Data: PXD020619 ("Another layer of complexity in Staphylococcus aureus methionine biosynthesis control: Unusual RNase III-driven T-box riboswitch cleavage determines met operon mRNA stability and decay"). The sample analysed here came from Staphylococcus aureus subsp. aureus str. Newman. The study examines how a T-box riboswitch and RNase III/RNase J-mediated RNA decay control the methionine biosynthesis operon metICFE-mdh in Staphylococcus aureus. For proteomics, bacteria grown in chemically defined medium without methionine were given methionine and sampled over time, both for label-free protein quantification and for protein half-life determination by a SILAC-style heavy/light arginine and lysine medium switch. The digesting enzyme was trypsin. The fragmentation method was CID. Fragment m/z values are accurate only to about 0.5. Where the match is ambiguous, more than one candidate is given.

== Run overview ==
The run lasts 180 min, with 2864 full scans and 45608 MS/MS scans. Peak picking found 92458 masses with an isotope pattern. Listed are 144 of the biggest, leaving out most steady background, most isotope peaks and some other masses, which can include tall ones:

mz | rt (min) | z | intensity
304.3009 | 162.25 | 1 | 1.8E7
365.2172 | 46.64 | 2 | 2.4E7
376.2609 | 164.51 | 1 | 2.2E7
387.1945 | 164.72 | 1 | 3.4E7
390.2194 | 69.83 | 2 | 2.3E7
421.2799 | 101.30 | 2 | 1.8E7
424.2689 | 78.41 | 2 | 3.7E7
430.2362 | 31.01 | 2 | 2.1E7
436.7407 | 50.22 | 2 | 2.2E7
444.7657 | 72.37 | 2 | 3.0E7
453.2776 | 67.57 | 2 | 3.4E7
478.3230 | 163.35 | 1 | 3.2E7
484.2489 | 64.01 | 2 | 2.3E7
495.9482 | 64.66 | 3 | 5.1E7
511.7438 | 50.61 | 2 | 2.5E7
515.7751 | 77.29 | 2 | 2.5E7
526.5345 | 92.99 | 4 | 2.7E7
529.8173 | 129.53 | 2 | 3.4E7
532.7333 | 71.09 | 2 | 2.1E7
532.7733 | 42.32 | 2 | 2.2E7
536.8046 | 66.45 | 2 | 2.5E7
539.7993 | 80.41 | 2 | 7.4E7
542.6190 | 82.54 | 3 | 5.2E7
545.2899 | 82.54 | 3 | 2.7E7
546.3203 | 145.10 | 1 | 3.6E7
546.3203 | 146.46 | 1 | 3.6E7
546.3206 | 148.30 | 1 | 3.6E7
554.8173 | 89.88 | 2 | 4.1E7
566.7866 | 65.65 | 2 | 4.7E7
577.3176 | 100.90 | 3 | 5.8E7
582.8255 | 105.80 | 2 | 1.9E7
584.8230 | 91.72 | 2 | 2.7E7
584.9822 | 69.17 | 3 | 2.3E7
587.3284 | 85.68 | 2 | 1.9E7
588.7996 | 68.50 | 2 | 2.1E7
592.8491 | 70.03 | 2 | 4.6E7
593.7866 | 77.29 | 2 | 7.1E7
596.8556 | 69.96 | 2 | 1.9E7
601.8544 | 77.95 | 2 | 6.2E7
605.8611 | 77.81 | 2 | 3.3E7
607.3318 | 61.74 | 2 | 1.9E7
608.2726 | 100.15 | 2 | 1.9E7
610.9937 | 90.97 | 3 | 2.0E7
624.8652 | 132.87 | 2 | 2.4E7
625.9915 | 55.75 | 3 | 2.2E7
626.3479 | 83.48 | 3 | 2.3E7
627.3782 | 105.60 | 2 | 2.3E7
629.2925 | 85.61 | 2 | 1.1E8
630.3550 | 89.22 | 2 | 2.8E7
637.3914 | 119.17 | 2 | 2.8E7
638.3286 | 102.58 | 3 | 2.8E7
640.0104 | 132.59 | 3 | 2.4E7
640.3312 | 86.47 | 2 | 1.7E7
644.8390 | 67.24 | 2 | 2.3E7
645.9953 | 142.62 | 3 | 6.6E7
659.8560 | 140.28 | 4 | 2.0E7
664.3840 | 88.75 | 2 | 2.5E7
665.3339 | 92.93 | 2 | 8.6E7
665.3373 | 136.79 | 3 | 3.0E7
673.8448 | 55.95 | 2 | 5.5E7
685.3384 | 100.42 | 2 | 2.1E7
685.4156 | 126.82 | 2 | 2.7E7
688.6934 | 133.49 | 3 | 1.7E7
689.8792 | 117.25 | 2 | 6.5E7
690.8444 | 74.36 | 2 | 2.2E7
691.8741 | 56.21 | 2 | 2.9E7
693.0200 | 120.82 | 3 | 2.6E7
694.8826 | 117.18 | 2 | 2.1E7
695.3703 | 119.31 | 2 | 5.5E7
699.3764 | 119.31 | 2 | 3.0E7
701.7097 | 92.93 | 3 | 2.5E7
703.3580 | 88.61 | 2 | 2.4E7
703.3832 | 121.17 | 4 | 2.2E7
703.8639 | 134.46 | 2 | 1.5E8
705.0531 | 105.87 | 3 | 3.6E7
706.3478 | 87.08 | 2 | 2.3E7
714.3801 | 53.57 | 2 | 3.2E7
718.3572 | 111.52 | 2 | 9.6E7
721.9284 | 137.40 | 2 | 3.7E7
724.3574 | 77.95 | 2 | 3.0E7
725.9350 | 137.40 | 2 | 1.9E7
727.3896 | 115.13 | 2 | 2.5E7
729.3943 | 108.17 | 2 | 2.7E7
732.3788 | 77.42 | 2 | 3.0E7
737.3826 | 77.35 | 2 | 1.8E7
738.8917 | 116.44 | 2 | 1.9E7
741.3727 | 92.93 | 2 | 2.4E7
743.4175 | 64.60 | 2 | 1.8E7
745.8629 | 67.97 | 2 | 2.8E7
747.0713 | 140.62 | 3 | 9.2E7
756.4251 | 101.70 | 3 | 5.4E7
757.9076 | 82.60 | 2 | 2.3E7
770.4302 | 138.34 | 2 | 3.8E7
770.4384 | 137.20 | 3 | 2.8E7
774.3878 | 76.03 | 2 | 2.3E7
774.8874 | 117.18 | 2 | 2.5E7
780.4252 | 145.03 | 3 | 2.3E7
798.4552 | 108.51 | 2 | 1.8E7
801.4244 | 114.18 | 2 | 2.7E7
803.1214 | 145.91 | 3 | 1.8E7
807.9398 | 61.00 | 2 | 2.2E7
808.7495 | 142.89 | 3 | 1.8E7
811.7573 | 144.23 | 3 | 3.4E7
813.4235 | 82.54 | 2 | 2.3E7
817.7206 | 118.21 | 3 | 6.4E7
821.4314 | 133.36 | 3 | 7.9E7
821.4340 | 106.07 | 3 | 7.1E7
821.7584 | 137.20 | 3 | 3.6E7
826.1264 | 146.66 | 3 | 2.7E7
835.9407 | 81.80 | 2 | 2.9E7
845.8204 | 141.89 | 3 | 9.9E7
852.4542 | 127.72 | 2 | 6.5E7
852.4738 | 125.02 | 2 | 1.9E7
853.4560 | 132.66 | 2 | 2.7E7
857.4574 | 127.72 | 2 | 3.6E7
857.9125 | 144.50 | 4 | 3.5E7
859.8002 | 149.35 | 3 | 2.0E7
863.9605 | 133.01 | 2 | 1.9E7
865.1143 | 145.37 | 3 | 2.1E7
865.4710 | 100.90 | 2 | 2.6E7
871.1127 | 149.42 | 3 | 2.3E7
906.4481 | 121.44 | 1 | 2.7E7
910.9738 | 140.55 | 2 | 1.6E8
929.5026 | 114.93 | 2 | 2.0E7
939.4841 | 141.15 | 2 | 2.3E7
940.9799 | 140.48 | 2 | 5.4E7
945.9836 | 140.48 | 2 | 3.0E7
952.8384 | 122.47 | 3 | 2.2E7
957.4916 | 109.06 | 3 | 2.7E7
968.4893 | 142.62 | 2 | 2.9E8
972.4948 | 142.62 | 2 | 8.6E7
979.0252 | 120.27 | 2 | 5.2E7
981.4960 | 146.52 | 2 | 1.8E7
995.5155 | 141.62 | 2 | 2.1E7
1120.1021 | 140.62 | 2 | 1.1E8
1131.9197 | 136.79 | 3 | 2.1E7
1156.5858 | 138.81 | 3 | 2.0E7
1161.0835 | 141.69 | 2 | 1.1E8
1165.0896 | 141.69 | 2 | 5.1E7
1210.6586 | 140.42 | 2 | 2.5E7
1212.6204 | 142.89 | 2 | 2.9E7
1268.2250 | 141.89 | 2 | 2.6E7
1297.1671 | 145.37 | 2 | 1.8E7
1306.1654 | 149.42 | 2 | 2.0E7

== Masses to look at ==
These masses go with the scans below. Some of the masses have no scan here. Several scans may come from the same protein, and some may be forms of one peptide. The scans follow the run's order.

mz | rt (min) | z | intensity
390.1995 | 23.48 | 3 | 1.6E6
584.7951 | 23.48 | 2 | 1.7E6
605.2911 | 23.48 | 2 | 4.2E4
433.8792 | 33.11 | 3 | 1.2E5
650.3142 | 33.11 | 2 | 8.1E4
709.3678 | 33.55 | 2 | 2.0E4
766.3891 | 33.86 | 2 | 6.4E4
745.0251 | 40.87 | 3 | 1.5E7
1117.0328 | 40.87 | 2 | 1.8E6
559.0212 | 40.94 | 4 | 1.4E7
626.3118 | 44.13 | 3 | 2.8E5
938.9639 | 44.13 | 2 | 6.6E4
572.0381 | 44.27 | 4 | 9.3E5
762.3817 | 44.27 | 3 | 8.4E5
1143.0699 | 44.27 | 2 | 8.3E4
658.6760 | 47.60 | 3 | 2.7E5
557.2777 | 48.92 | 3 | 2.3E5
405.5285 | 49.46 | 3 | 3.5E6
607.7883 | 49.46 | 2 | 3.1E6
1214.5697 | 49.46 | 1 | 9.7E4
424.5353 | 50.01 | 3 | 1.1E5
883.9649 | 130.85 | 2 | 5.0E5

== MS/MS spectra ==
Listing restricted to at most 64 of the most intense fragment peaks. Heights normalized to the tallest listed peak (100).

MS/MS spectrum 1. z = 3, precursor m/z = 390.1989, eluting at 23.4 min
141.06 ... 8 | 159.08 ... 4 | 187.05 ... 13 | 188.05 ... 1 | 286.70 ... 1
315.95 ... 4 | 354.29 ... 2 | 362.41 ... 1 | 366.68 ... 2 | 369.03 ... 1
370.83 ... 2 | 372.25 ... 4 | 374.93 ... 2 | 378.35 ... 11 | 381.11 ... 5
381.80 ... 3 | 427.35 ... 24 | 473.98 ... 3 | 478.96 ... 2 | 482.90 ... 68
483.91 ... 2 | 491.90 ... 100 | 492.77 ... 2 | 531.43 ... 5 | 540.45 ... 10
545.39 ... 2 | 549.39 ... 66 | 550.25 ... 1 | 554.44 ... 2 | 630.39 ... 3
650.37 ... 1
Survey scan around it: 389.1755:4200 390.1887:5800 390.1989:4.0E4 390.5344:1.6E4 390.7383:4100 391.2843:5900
Proposed sequence: ADESK[+8.0142]FEQAK[+8.0142] (99%)
From: UPF0337 protein SAV0840 (SAV0840, Q99VG5)
Peak annotations:
a2	159.08
b2	187.05
y7++	427.35
y8-H2O++ or y4	482.90
y8++	491.90
y9-H2O++	540.45
y9++	549.39
y5	630.39

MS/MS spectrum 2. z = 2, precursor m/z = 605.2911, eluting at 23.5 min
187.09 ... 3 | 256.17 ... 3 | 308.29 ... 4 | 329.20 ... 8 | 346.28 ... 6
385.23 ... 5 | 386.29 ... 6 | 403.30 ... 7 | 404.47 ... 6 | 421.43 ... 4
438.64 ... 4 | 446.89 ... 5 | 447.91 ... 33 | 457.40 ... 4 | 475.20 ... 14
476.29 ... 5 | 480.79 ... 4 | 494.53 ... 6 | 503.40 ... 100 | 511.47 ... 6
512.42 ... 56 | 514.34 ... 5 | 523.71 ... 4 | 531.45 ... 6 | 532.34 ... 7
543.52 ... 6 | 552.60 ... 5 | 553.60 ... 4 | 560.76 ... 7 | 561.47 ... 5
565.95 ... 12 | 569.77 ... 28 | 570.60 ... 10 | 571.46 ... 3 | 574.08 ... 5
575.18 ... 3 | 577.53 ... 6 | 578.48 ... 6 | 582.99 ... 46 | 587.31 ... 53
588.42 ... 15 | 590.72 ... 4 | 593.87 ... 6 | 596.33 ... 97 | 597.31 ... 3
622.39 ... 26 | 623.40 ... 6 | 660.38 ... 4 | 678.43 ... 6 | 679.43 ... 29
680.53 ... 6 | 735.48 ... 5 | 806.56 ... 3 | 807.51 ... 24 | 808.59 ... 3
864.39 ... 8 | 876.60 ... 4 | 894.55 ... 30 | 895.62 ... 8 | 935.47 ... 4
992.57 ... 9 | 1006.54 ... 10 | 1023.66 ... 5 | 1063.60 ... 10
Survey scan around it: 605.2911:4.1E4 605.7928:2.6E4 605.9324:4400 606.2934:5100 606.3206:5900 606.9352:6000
Against scan 1, the neutral mass is about 40.99 Da heavier. Shared peaks include that scan's b2. Shifted by that mass, divided by the ion's charge: scan 1's y7++ to 447.91, y8++ to 512.42, y9++ to 569.77.
Proposed sequence: ADESK[+57.0215]FEQAK (70%) or ADESKFE[+57.0215]QAK (5%)
From: UPF0337 protein SAV0840 (SAV0840, Q99VG5), if the peptide is right
Peak annotations under the best match:
b2	187.09
y3-NH3	329.20
y3	346.28
b4-H2O	385.23
b4	403.30
y7++	447.91
y4-H2O	457.40
y4	475.20
y4 isotope	476.29
y8-H2O++	503.40
y8++	512.42
y9++	569.77
precursor-H2O++	596.33
y5	622.39
y5 isotope	623.40
b6	735.48
y6	807.51
y6 isotope	808.59
b7	864.39
y7-H2O	876.60
y7	894.55
y7 isotope	895.62
b8	992.57
y8-NH3	1006.54
y8	1023.66
b9	1063.60

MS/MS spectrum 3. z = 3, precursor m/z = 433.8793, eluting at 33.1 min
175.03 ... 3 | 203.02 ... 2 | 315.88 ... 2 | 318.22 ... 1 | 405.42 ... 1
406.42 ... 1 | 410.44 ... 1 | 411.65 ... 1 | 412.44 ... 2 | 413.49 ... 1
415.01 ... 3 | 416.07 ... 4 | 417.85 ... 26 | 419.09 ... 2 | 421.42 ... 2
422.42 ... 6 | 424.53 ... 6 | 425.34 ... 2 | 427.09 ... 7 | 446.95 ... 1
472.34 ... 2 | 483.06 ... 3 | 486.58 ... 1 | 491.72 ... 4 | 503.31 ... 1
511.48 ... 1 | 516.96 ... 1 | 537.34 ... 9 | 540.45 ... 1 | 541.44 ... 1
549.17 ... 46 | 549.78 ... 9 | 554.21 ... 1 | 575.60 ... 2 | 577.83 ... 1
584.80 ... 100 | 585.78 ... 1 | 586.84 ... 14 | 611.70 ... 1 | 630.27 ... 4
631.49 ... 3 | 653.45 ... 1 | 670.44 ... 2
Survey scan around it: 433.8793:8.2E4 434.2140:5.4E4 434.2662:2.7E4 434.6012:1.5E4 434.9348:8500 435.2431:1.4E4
Against scan 1, this peptide measures about 131.04 Da heavier. Shared peaks include that scan's y5, y7++, y8++ and y9++.
Proposed sequence: MADESK[+8.0142]FEQAK[+8.0142] (99%)
From: UPF0337 protein SAV0840 (SAV0840, Q99VG5)
Peak annotations:
a2	175.03
b2	203.02
y5++	315.88
y7++	427.09
y8++	491.72
b9++	537.34
y9++	549.17
y10++	584.80
y5	630.27

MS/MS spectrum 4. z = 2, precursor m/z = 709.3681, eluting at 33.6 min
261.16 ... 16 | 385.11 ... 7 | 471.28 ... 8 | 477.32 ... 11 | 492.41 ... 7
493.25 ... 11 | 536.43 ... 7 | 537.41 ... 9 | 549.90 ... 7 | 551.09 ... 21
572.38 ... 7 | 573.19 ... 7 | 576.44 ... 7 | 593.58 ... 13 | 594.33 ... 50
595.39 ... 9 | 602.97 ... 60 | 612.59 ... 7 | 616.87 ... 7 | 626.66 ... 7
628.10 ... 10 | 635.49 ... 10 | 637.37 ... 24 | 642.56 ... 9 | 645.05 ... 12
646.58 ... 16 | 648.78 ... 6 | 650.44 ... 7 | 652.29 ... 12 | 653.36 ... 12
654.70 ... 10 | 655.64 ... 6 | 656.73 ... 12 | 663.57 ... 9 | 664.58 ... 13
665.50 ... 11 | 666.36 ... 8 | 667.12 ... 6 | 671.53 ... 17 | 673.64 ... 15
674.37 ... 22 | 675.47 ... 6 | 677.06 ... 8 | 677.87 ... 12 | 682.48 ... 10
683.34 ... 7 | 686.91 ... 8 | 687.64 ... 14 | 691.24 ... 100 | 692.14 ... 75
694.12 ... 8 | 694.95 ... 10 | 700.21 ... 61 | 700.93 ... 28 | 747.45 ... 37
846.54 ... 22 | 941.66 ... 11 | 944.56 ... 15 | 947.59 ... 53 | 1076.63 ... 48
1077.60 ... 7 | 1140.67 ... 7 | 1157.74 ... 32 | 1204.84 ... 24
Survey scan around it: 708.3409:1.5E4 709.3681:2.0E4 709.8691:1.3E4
Proposed sequence: NVKETVGNVTDNK (99%)
From: UPF0337 protein SAV0840 (SAV0840, Q99VG5) (or a close relative)
Peak annotations:
y2	261.16
b4	471.28
y4	477.32
b5	572.38
y5	576.44
y11++	602.97
b6-H2O	653.36
b6	671.53
precursor-H2O++	700.21
y7	747.45
y8	846.54
b9	941.66
y9	947.59
y10	1076.63
y10 isotope	1077.60
b11-NH3	1140.67
b11	1157.74
y11	1204.84

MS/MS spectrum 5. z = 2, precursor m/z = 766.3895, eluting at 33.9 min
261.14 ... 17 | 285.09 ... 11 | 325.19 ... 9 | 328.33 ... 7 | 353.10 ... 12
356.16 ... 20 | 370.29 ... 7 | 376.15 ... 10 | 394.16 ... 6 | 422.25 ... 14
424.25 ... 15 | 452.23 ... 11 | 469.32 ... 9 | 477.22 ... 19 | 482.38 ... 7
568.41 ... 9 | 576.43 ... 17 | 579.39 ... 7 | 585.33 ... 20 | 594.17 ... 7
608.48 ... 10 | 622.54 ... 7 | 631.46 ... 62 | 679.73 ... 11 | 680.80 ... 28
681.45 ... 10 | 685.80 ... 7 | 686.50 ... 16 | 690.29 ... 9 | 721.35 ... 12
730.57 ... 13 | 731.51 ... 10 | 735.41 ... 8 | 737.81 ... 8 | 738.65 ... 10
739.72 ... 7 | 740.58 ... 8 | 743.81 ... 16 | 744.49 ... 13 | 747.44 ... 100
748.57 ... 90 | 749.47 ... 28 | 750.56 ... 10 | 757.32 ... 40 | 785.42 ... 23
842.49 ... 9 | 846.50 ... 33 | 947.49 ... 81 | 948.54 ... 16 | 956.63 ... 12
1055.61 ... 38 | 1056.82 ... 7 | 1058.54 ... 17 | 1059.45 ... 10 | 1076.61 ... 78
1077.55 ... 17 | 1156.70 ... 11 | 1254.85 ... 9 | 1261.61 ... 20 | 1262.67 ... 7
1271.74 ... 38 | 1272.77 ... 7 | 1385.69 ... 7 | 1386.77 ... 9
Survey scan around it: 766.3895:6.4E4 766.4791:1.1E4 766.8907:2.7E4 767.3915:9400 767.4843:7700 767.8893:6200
Relative to scan 4, this peptide measures about 114.04 Da heavier. Recurring here: scan 4's y2, y4, y5, y7, y8, y9 and y10. Shifted by that mass: that scan's b4 to 585.33 (b5 here), b5 to 686.50 (b6 here), b6 to 785.42 (b7 here), b9 to 1055.61 (b10 here), b11 to 1271.74 (b12 here).
Proposed sequence: GNVK[+57.0215]ETVGNVTDNK (70%)
From: UPF0337 protein SAV0840 (SAV0840, Q99VG5) (or a close relative), if the peptide is right
Peak annotations:
y2	261.14
y3	376.15
y4	477.22
b5-NH3	568.41
y5	576.43
b5	585.33
y11-H2O++	622.54
y11++	631.46
b6	686.50
y6	690.29
y13++	737.81
y7	747.44
precursor-H2O++	757.32
b7	785.42
b8	842.49
y8	846.50
y9	947.49
y9 isotope	948.54
b9	956.63
b10	1055.61
y10-H2O	1058.54
y10-H2O isotope	1059.45
y10	1076.61
y10 isotope	1077.55
b11	1156.70
y11	1261.61
y11 isotope	1262.67
b12	1271.74
b12 isotope	1272.77
b13	1385.69

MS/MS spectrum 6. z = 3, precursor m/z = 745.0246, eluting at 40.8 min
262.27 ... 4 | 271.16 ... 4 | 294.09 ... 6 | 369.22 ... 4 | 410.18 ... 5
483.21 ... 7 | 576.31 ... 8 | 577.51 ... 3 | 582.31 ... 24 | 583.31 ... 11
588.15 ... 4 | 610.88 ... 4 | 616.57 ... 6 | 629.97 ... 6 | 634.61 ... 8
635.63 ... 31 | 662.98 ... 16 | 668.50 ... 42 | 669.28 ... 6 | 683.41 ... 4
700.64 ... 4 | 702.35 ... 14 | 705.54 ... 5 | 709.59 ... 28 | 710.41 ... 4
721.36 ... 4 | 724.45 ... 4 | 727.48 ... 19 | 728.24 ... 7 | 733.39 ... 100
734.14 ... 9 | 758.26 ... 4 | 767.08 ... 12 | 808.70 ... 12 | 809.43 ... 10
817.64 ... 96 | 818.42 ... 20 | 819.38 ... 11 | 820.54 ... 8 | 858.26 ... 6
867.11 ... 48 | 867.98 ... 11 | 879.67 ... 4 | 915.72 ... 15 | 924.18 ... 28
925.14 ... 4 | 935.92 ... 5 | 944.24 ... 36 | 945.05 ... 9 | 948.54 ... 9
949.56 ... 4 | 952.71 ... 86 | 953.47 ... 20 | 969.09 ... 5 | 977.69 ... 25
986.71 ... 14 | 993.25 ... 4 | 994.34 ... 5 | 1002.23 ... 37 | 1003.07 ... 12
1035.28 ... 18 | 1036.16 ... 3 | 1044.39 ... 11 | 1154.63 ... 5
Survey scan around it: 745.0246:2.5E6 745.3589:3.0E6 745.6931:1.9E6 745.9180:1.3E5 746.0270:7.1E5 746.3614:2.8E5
Proposed sequence: ETVGNVTDNKNLENEGKEDK (99%)
From: UPF0337 protein SAV0840 (SAV0840, Q99VG5)
Peak annotations:
y2	262.27
b4-H2O	369.22
y7++	410.18
b5-H2O	483.21
y5	576.31
y5 isotope	577.51
b6-H2O	582.31
b12-H2O++	634.61
y17+++	635.63
y18+++	668.50
b7-H2O	683.41
y19+++	702.35
y12++	709.59
y13++	767.08
y14++	817.64
y15++	867.11
y16++	924.18
y8	948.54
y8 isotope	949.56
y17++	952.71
b18-H2O++	977.69
b18++	986.71
y18++	1002.23
b19++ or y9-NH3	1044.39
b11-H2O	1154.63

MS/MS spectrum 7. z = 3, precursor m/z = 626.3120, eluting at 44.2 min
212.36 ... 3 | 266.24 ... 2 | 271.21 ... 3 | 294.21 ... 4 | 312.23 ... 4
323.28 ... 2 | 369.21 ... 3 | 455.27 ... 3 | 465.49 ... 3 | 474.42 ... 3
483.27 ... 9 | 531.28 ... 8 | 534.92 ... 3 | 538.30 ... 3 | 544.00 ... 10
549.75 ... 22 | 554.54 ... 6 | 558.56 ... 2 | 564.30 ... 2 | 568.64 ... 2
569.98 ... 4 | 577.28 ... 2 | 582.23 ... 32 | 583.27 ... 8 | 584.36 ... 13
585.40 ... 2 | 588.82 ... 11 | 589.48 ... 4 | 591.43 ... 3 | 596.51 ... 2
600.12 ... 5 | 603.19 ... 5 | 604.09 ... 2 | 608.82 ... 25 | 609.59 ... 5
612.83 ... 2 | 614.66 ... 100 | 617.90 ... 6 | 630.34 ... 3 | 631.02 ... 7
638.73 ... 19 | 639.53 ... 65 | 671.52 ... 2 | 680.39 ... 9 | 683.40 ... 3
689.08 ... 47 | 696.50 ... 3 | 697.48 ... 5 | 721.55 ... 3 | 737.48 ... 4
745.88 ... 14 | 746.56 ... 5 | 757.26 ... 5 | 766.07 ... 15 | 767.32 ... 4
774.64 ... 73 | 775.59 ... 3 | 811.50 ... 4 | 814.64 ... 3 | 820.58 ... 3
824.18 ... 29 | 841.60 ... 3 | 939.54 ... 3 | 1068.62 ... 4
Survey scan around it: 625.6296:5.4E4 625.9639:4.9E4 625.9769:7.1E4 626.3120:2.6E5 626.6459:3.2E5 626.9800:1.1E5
Compared with scan 6, this peptide measures about 356.14 Da lighter. Moved by the same mass, divided by the ion's charge: scan 6's y13++ to 588.82 (y10++ here), y14++ to 639.53 (y11++ here), y15++ to 689.08 (y12++ here), y16++ to 745.88 (y13++ here), y17++ to 774.64 (y14++ here).
Proposed sequence: ETVGNVTDNK[+8.0142]NLENEGK[+8.0142] (99%)
From: UPF0337 protein SAV0840 (SAV0840, Q99VG5)
Peak annotations:
b3-H2O	312.23
y3-H2O	323.28
b4-H2O	369.21
y4	455.27
y8++	474.42
b5-H2O	483.27
y15+++	549.75
y5	584.36
y5 isotope	585.40
y10++	588.82
y11++	639.53
b7-H2O	683.40
y12++	689.08
y6	697.48
y13++	745.88
y14++	774.64
y7	811.50
y15++	824.18

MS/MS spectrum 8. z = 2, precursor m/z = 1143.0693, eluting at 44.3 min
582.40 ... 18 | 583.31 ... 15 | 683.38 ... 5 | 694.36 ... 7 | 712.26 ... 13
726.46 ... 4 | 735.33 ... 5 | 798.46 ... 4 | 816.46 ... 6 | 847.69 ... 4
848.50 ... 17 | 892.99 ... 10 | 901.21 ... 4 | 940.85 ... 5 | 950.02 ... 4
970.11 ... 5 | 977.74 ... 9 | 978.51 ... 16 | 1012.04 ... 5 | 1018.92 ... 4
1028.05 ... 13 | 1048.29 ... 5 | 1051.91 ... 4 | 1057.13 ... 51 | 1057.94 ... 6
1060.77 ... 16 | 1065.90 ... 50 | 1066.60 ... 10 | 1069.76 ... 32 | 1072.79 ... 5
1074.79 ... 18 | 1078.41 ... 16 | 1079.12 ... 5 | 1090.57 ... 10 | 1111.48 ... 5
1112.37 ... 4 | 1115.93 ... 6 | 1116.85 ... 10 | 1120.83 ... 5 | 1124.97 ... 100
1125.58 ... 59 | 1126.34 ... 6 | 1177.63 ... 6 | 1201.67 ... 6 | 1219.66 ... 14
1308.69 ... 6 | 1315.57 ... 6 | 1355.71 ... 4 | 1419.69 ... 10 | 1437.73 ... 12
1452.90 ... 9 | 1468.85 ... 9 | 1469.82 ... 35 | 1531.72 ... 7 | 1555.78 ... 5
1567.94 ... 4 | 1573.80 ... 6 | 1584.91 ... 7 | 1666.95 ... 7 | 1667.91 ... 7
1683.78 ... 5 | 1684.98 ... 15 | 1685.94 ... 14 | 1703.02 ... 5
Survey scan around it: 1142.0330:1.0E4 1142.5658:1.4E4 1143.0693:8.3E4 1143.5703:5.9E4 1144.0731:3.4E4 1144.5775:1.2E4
Proposed sequence: ETVGNVTDNK[+8.0142]ELEK[+8.0142]EGQQDK[+8.0142] (99%)
From: a variant or close relative of UPF0337 protein SAV0840 (SAV0840, Q99VG5)
Peak annotations:
b6-H2O	582.40
y5 or b6-NH3	583.31
b7-H2O	683.38
y6-H2O	694.36
y6	712.26
y12-H2O++	726.46
b8-H2O	798.46
b8	816.46
y7	848.50
y15++	892.99
y16++	950.02
y17++	978.51
y18++	1028.05
b19-H2O++	1057.13
b19++	1065.90
b10	1066.60
y19-H2O++	1069.76
y9	1090.57
b11-H2O	1177.63
y10-H2O	1201.67
y10	1219.66
b12	1308.69
y11	1355.71
b13-H2O	1419.69
b13	1437.73
y12	1469.82
b14-H2O	1555.78
b14	1573.80
y13	1584.91
b15-H2O	1684.98
b15	1703.02

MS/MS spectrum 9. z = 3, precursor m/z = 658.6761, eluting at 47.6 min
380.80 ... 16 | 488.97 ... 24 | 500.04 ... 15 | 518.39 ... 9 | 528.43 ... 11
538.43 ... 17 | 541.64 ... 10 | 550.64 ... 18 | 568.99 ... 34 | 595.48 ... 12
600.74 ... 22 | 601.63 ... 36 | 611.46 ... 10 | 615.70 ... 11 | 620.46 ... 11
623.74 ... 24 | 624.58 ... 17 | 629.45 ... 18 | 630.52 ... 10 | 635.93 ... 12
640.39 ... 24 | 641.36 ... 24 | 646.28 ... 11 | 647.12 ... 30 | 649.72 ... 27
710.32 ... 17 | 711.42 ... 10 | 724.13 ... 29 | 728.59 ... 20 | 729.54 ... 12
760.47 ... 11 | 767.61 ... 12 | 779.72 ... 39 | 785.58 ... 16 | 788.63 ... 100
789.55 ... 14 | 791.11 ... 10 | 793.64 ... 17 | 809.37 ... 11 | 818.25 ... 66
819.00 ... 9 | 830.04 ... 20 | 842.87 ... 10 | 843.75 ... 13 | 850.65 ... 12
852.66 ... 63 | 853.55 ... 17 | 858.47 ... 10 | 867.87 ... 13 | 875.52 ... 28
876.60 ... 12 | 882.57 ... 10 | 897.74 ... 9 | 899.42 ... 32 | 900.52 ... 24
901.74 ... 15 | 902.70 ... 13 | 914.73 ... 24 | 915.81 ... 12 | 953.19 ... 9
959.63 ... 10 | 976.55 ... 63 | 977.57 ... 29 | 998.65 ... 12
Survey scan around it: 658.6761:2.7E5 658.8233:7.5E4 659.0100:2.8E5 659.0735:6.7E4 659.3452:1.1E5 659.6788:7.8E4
Proposed sequence: GNVKETVGNVTDNKELEK (99%)
From: a variant or close relative of UPF0337 protein SAV0840 (SAV0840, Q99VG5)
Peak annotations:
b10++	500.04
y4	518.39
b5	528.43
y9++	538.43
b11++	550.64
y15+++	568.99
y10++	595.48
b6 or y5-NH3	629.45
y5	646.28
y13++	724.13
b7	728.59
b7 isotope	729.54
y6	760.47
b8	785.58
y14++	788.63
b15++	793.64
y15++	852.66
y7	875.52
y7 isotope	876.60
b9	899.42
b17++	914.73
y8	976.55
y8 isotope	977.57
b10	998.65

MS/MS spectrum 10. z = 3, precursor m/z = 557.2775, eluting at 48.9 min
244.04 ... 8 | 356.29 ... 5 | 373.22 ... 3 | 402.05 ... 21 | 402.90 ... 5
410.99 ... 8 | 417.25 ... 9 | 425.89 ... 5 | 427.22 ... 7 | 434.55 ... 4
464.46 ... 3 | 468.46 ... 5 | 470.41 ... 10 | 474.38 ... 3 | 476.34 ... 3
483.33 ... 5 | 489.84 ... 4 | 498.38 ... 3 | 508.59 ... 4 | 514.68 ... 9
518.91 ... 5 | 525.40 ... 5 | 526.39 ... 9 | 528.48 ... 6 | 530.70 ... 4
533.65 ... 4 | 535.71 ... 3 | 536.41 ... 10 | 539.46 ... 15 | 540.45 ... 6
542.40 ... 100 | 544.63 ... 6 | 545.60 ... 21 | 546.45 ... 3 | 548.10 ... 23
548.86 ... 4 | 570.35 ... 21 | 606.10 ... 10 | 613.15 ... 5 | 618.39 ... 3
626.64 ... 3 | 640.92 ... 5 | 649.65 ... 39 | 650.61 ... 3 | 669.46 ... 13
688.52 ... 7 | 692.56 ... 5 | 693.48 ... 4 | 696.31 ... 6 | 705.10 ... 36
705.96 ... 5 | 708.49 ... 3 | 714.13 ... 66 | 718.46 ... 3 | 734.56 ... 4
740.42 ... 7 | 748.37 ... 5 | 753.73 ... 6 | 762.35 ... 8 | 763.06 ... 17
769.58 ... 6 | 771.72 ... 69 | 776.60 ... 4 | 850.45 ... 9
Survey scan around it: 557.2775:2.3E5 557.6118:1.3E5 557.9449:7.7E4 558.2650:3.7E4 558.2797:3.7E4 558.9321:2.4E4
Proposed sequence: [+57.0215]-ADESKFDQFKGNVK (85%)
From: a variant or close relative of UPF0337 protein SAV0840 (SAV0840, Q99VG5)
Peak annotations:
b2	244.04
b3	373.22
y4	417.25
y13+++	514.68
y5	545.60
y5 isotope	546.45
b5-H2O	570.35
y10++	606.10
y11++	649.65
y6	692.56
y12-H2O++	705.10
y12++	714.13
y13++	771.72
b7	850.45

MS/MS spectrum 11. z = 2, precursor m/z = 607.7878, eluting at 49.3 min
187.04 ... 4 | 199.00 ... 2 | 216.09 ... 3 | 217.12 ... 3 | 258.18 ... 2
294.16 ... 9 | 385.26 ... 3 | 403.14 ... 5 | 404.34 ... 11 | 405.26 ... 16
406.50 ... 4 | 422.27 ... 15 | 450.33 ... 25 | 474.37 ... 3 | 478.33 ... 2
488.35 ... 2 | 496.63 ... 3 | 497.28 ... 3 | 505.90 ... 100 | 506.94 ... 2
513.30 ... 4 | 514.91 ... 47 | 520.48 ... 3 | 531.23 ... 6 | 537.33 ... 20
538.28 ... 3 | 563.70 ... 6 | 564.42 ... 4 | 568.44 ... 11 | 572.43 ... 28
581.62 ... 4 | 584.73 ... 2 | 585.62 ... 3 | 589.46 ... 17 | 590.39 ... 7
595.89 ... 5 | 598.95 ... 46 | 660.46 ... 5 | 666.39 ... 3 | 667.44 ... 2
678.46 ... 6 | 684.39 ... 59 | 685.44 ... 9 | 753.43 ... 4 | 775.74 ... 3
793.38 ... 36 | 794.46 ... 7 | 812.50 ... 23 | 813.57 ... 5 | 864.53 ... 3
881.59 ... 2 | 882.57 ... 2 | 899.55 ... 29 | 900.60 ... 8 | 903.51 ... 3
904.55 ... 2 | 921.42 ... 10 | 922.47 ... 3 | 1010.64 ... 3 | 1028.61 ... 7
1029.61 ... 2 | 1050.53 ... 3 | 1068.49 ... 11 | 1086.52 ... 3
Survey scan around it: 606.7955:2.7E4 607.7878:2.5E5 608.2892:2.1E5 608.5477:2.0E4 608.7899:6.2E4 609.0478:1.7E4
Proposed sequence: ADESKFDQFK (99%)
From: a variant or close relative of UPF0337 protein SAV0840 (SAV0840, Q99VG5)
Peak annotations:
b2	187.04
y2	294.16
b4-H2O	385.26
b4	403.14
y3-H2O	404.34
y3-NH3	405.26
y3	422.27
y7++	450.33
y8-H2O++	505.90
b5-H2O	513.30
y8++	514.91
b5	531.23
y4	537.33
y4 isotope	538.28
y9++	572.43
precursor-H2O++	598.95
y5-H2O	666.39
b6	678.46
y5	684.39
y5 isotope	685.44
b7	793.38
y6	812.50
y6 isotope	813.57
y7-H2O	881.59
y7	899.55
y7 isotope	900.60
b8-H2O	903.51
b8	921.42
b8 isotope	922.47
y8	1028.61
y8 isotope	1029.61
b9-H2O	1050.53
b9	1068.49

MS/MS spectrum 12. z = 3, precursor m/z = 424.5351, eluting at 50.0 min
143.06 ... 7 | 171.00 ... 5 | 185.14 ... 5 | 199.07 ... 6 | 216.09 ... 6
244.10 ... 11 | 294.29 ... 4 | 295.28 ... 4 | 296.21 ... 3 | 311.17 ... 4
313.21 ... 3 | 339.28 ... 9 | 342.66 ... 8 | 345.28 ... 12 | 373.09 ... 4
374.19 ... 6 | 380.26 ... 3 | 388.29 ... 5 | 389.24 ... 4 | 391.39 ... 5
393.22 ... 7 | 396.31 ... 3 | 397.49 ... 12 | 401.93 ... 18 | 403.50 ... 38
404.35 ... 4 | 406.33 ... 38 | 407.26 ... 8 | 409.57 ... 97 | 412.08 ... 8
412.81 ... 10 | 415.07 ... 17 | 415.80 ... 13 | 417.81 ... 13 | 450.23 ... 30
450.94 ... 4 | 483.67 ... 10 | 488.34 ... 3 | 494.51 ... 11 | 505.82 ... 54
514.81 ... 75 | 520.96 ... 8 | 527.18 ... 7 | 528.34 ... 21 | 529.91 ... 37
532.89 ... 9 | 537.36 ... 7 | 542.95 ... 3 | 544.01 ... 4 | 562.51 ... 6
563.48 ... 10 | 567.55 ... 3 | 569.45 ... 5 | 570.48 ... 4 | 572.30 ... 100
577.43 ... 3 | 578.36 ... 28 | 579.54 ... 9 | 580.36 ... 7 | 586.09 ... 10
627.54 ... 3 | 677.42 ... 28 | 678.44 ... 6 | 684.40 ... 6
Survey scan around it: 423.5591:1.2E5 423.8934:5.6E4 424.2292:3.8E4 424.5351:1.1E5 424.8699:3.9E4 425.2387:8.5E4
Compared with scan 11, the neutral mass is about 57.02 Da heavier. Recurring here: that scan's y2, y4, y5, y7++, y8++ and y9++. Moved by the same mass: scan 11's b2 to 244.10.
Proposed sequence: [+57.0215]-ADESKFDQFK (80%)
From: a variant or close relative of UPF0337 protein SAV0840 (SAV0840, Q99VG5), if the peptide is right
Peak annotations:
a2	216.09
b2	244.10
y2	294.29
y5++	342.66
a3	345.28
b3	373.09
y7++	450.23
y8++	514.81
y4	537.36
b9++ or y9-H2O++	563.48
y9++	572.30
y5	684.40

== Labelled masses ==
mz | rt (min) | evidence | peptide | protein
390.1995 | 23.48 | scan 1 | ADESK[+8.0142]FEQAK[+8.0142] | SAV0840
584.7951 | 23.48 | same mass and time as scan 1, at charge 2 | ADESK[+8.0142]FEQAK[+8.0142] | SAV0840
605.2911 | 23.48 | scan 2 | ADESK[+57.0215]FEQAK (uncertain) | SAV0840, if the peptide is right
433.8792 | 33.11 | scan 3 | MADESK[+8.0142]FEQAK[+8.0142] | SAV0840
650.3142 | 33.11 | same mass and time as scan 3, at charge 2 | MADESK[+8.0142]FEQAK[+8.0142] | SAV0840
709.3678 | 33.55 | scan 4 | NVKETVGNVTDNK | SAV0840 (or a close relative)
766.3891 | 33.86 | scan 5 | GNVK[+57.0215]ETVGNVTDNK (uncertain) | SAV0840 (or a close relative), if the peptide is right
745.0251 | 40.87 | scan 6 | ETVGNVTDNKNLENEGKEDK | SAV0840
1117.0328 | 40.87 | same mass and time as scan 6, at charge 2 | ETVGNVTDNKNLENEGKEDK | SAV0840
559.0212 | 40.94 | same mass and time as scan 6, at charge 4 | ETVGNVTDNKNLENEGKEDK | SAV0840
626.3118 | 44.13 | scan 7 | ETVGNVTDNK[+8.0142]NLENEGK[+8.0142] | SAV0840
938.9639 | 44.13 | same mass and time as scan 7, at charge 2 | ETVGNVTDNK[+8.0142]NLENEGK[+8.0142] | SAV0840
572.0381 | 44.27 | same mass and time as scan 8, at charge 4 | ETVGNVTDNK[+8.0142]ELEK[+8.0142]EGQQDK[+8.0142] | a variant or close relative of SAV0840
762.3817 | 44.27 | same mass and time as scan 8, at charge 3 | ETVGNVTDNK[+8.0142]ELEK[+8.0142]EGQQDK[+8.0142] | a variant or close relative of SAV0840
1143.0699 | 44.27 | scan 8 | ETVGNVTDNK[+8.0142]ELEK[+8.0142]EGQQDK[+8.0142] | a variant or close relative of SAV0840
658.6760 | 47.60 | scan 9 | GNVKETVGNVTDNKELEK | a variant or close relative of SAV0840
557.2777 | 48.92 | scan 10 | [+57.0215]-ADESKFDQFKGNVK | a variant or close relative of SAV0840
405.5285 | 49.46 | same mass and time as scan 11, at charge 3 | ADESKFDQFK | a variant or close relative of SAV0840
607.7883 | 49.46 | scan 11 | ADESKFDQFK | a variant or close relative of SAV0840
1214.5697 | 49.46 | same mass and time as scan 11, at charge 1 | ADESKFDQFK | a variant or close relative of SAV0840
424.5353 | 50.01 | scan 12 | [+57.0215]-ADESKFDQFK (uncertain) | a variant or close relative of SAV0840, if the peptide is right
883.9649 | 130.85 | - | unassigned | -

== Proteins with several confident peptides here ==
- Scans 1, 3, 4, 6, 7, 8, 9, 10 and 11: 9 peptides of UPF0337 protein SAV0840 (SAV0840, Q99VG5) or of its close relatives. Scans 2, 5 and 12 may belong here too.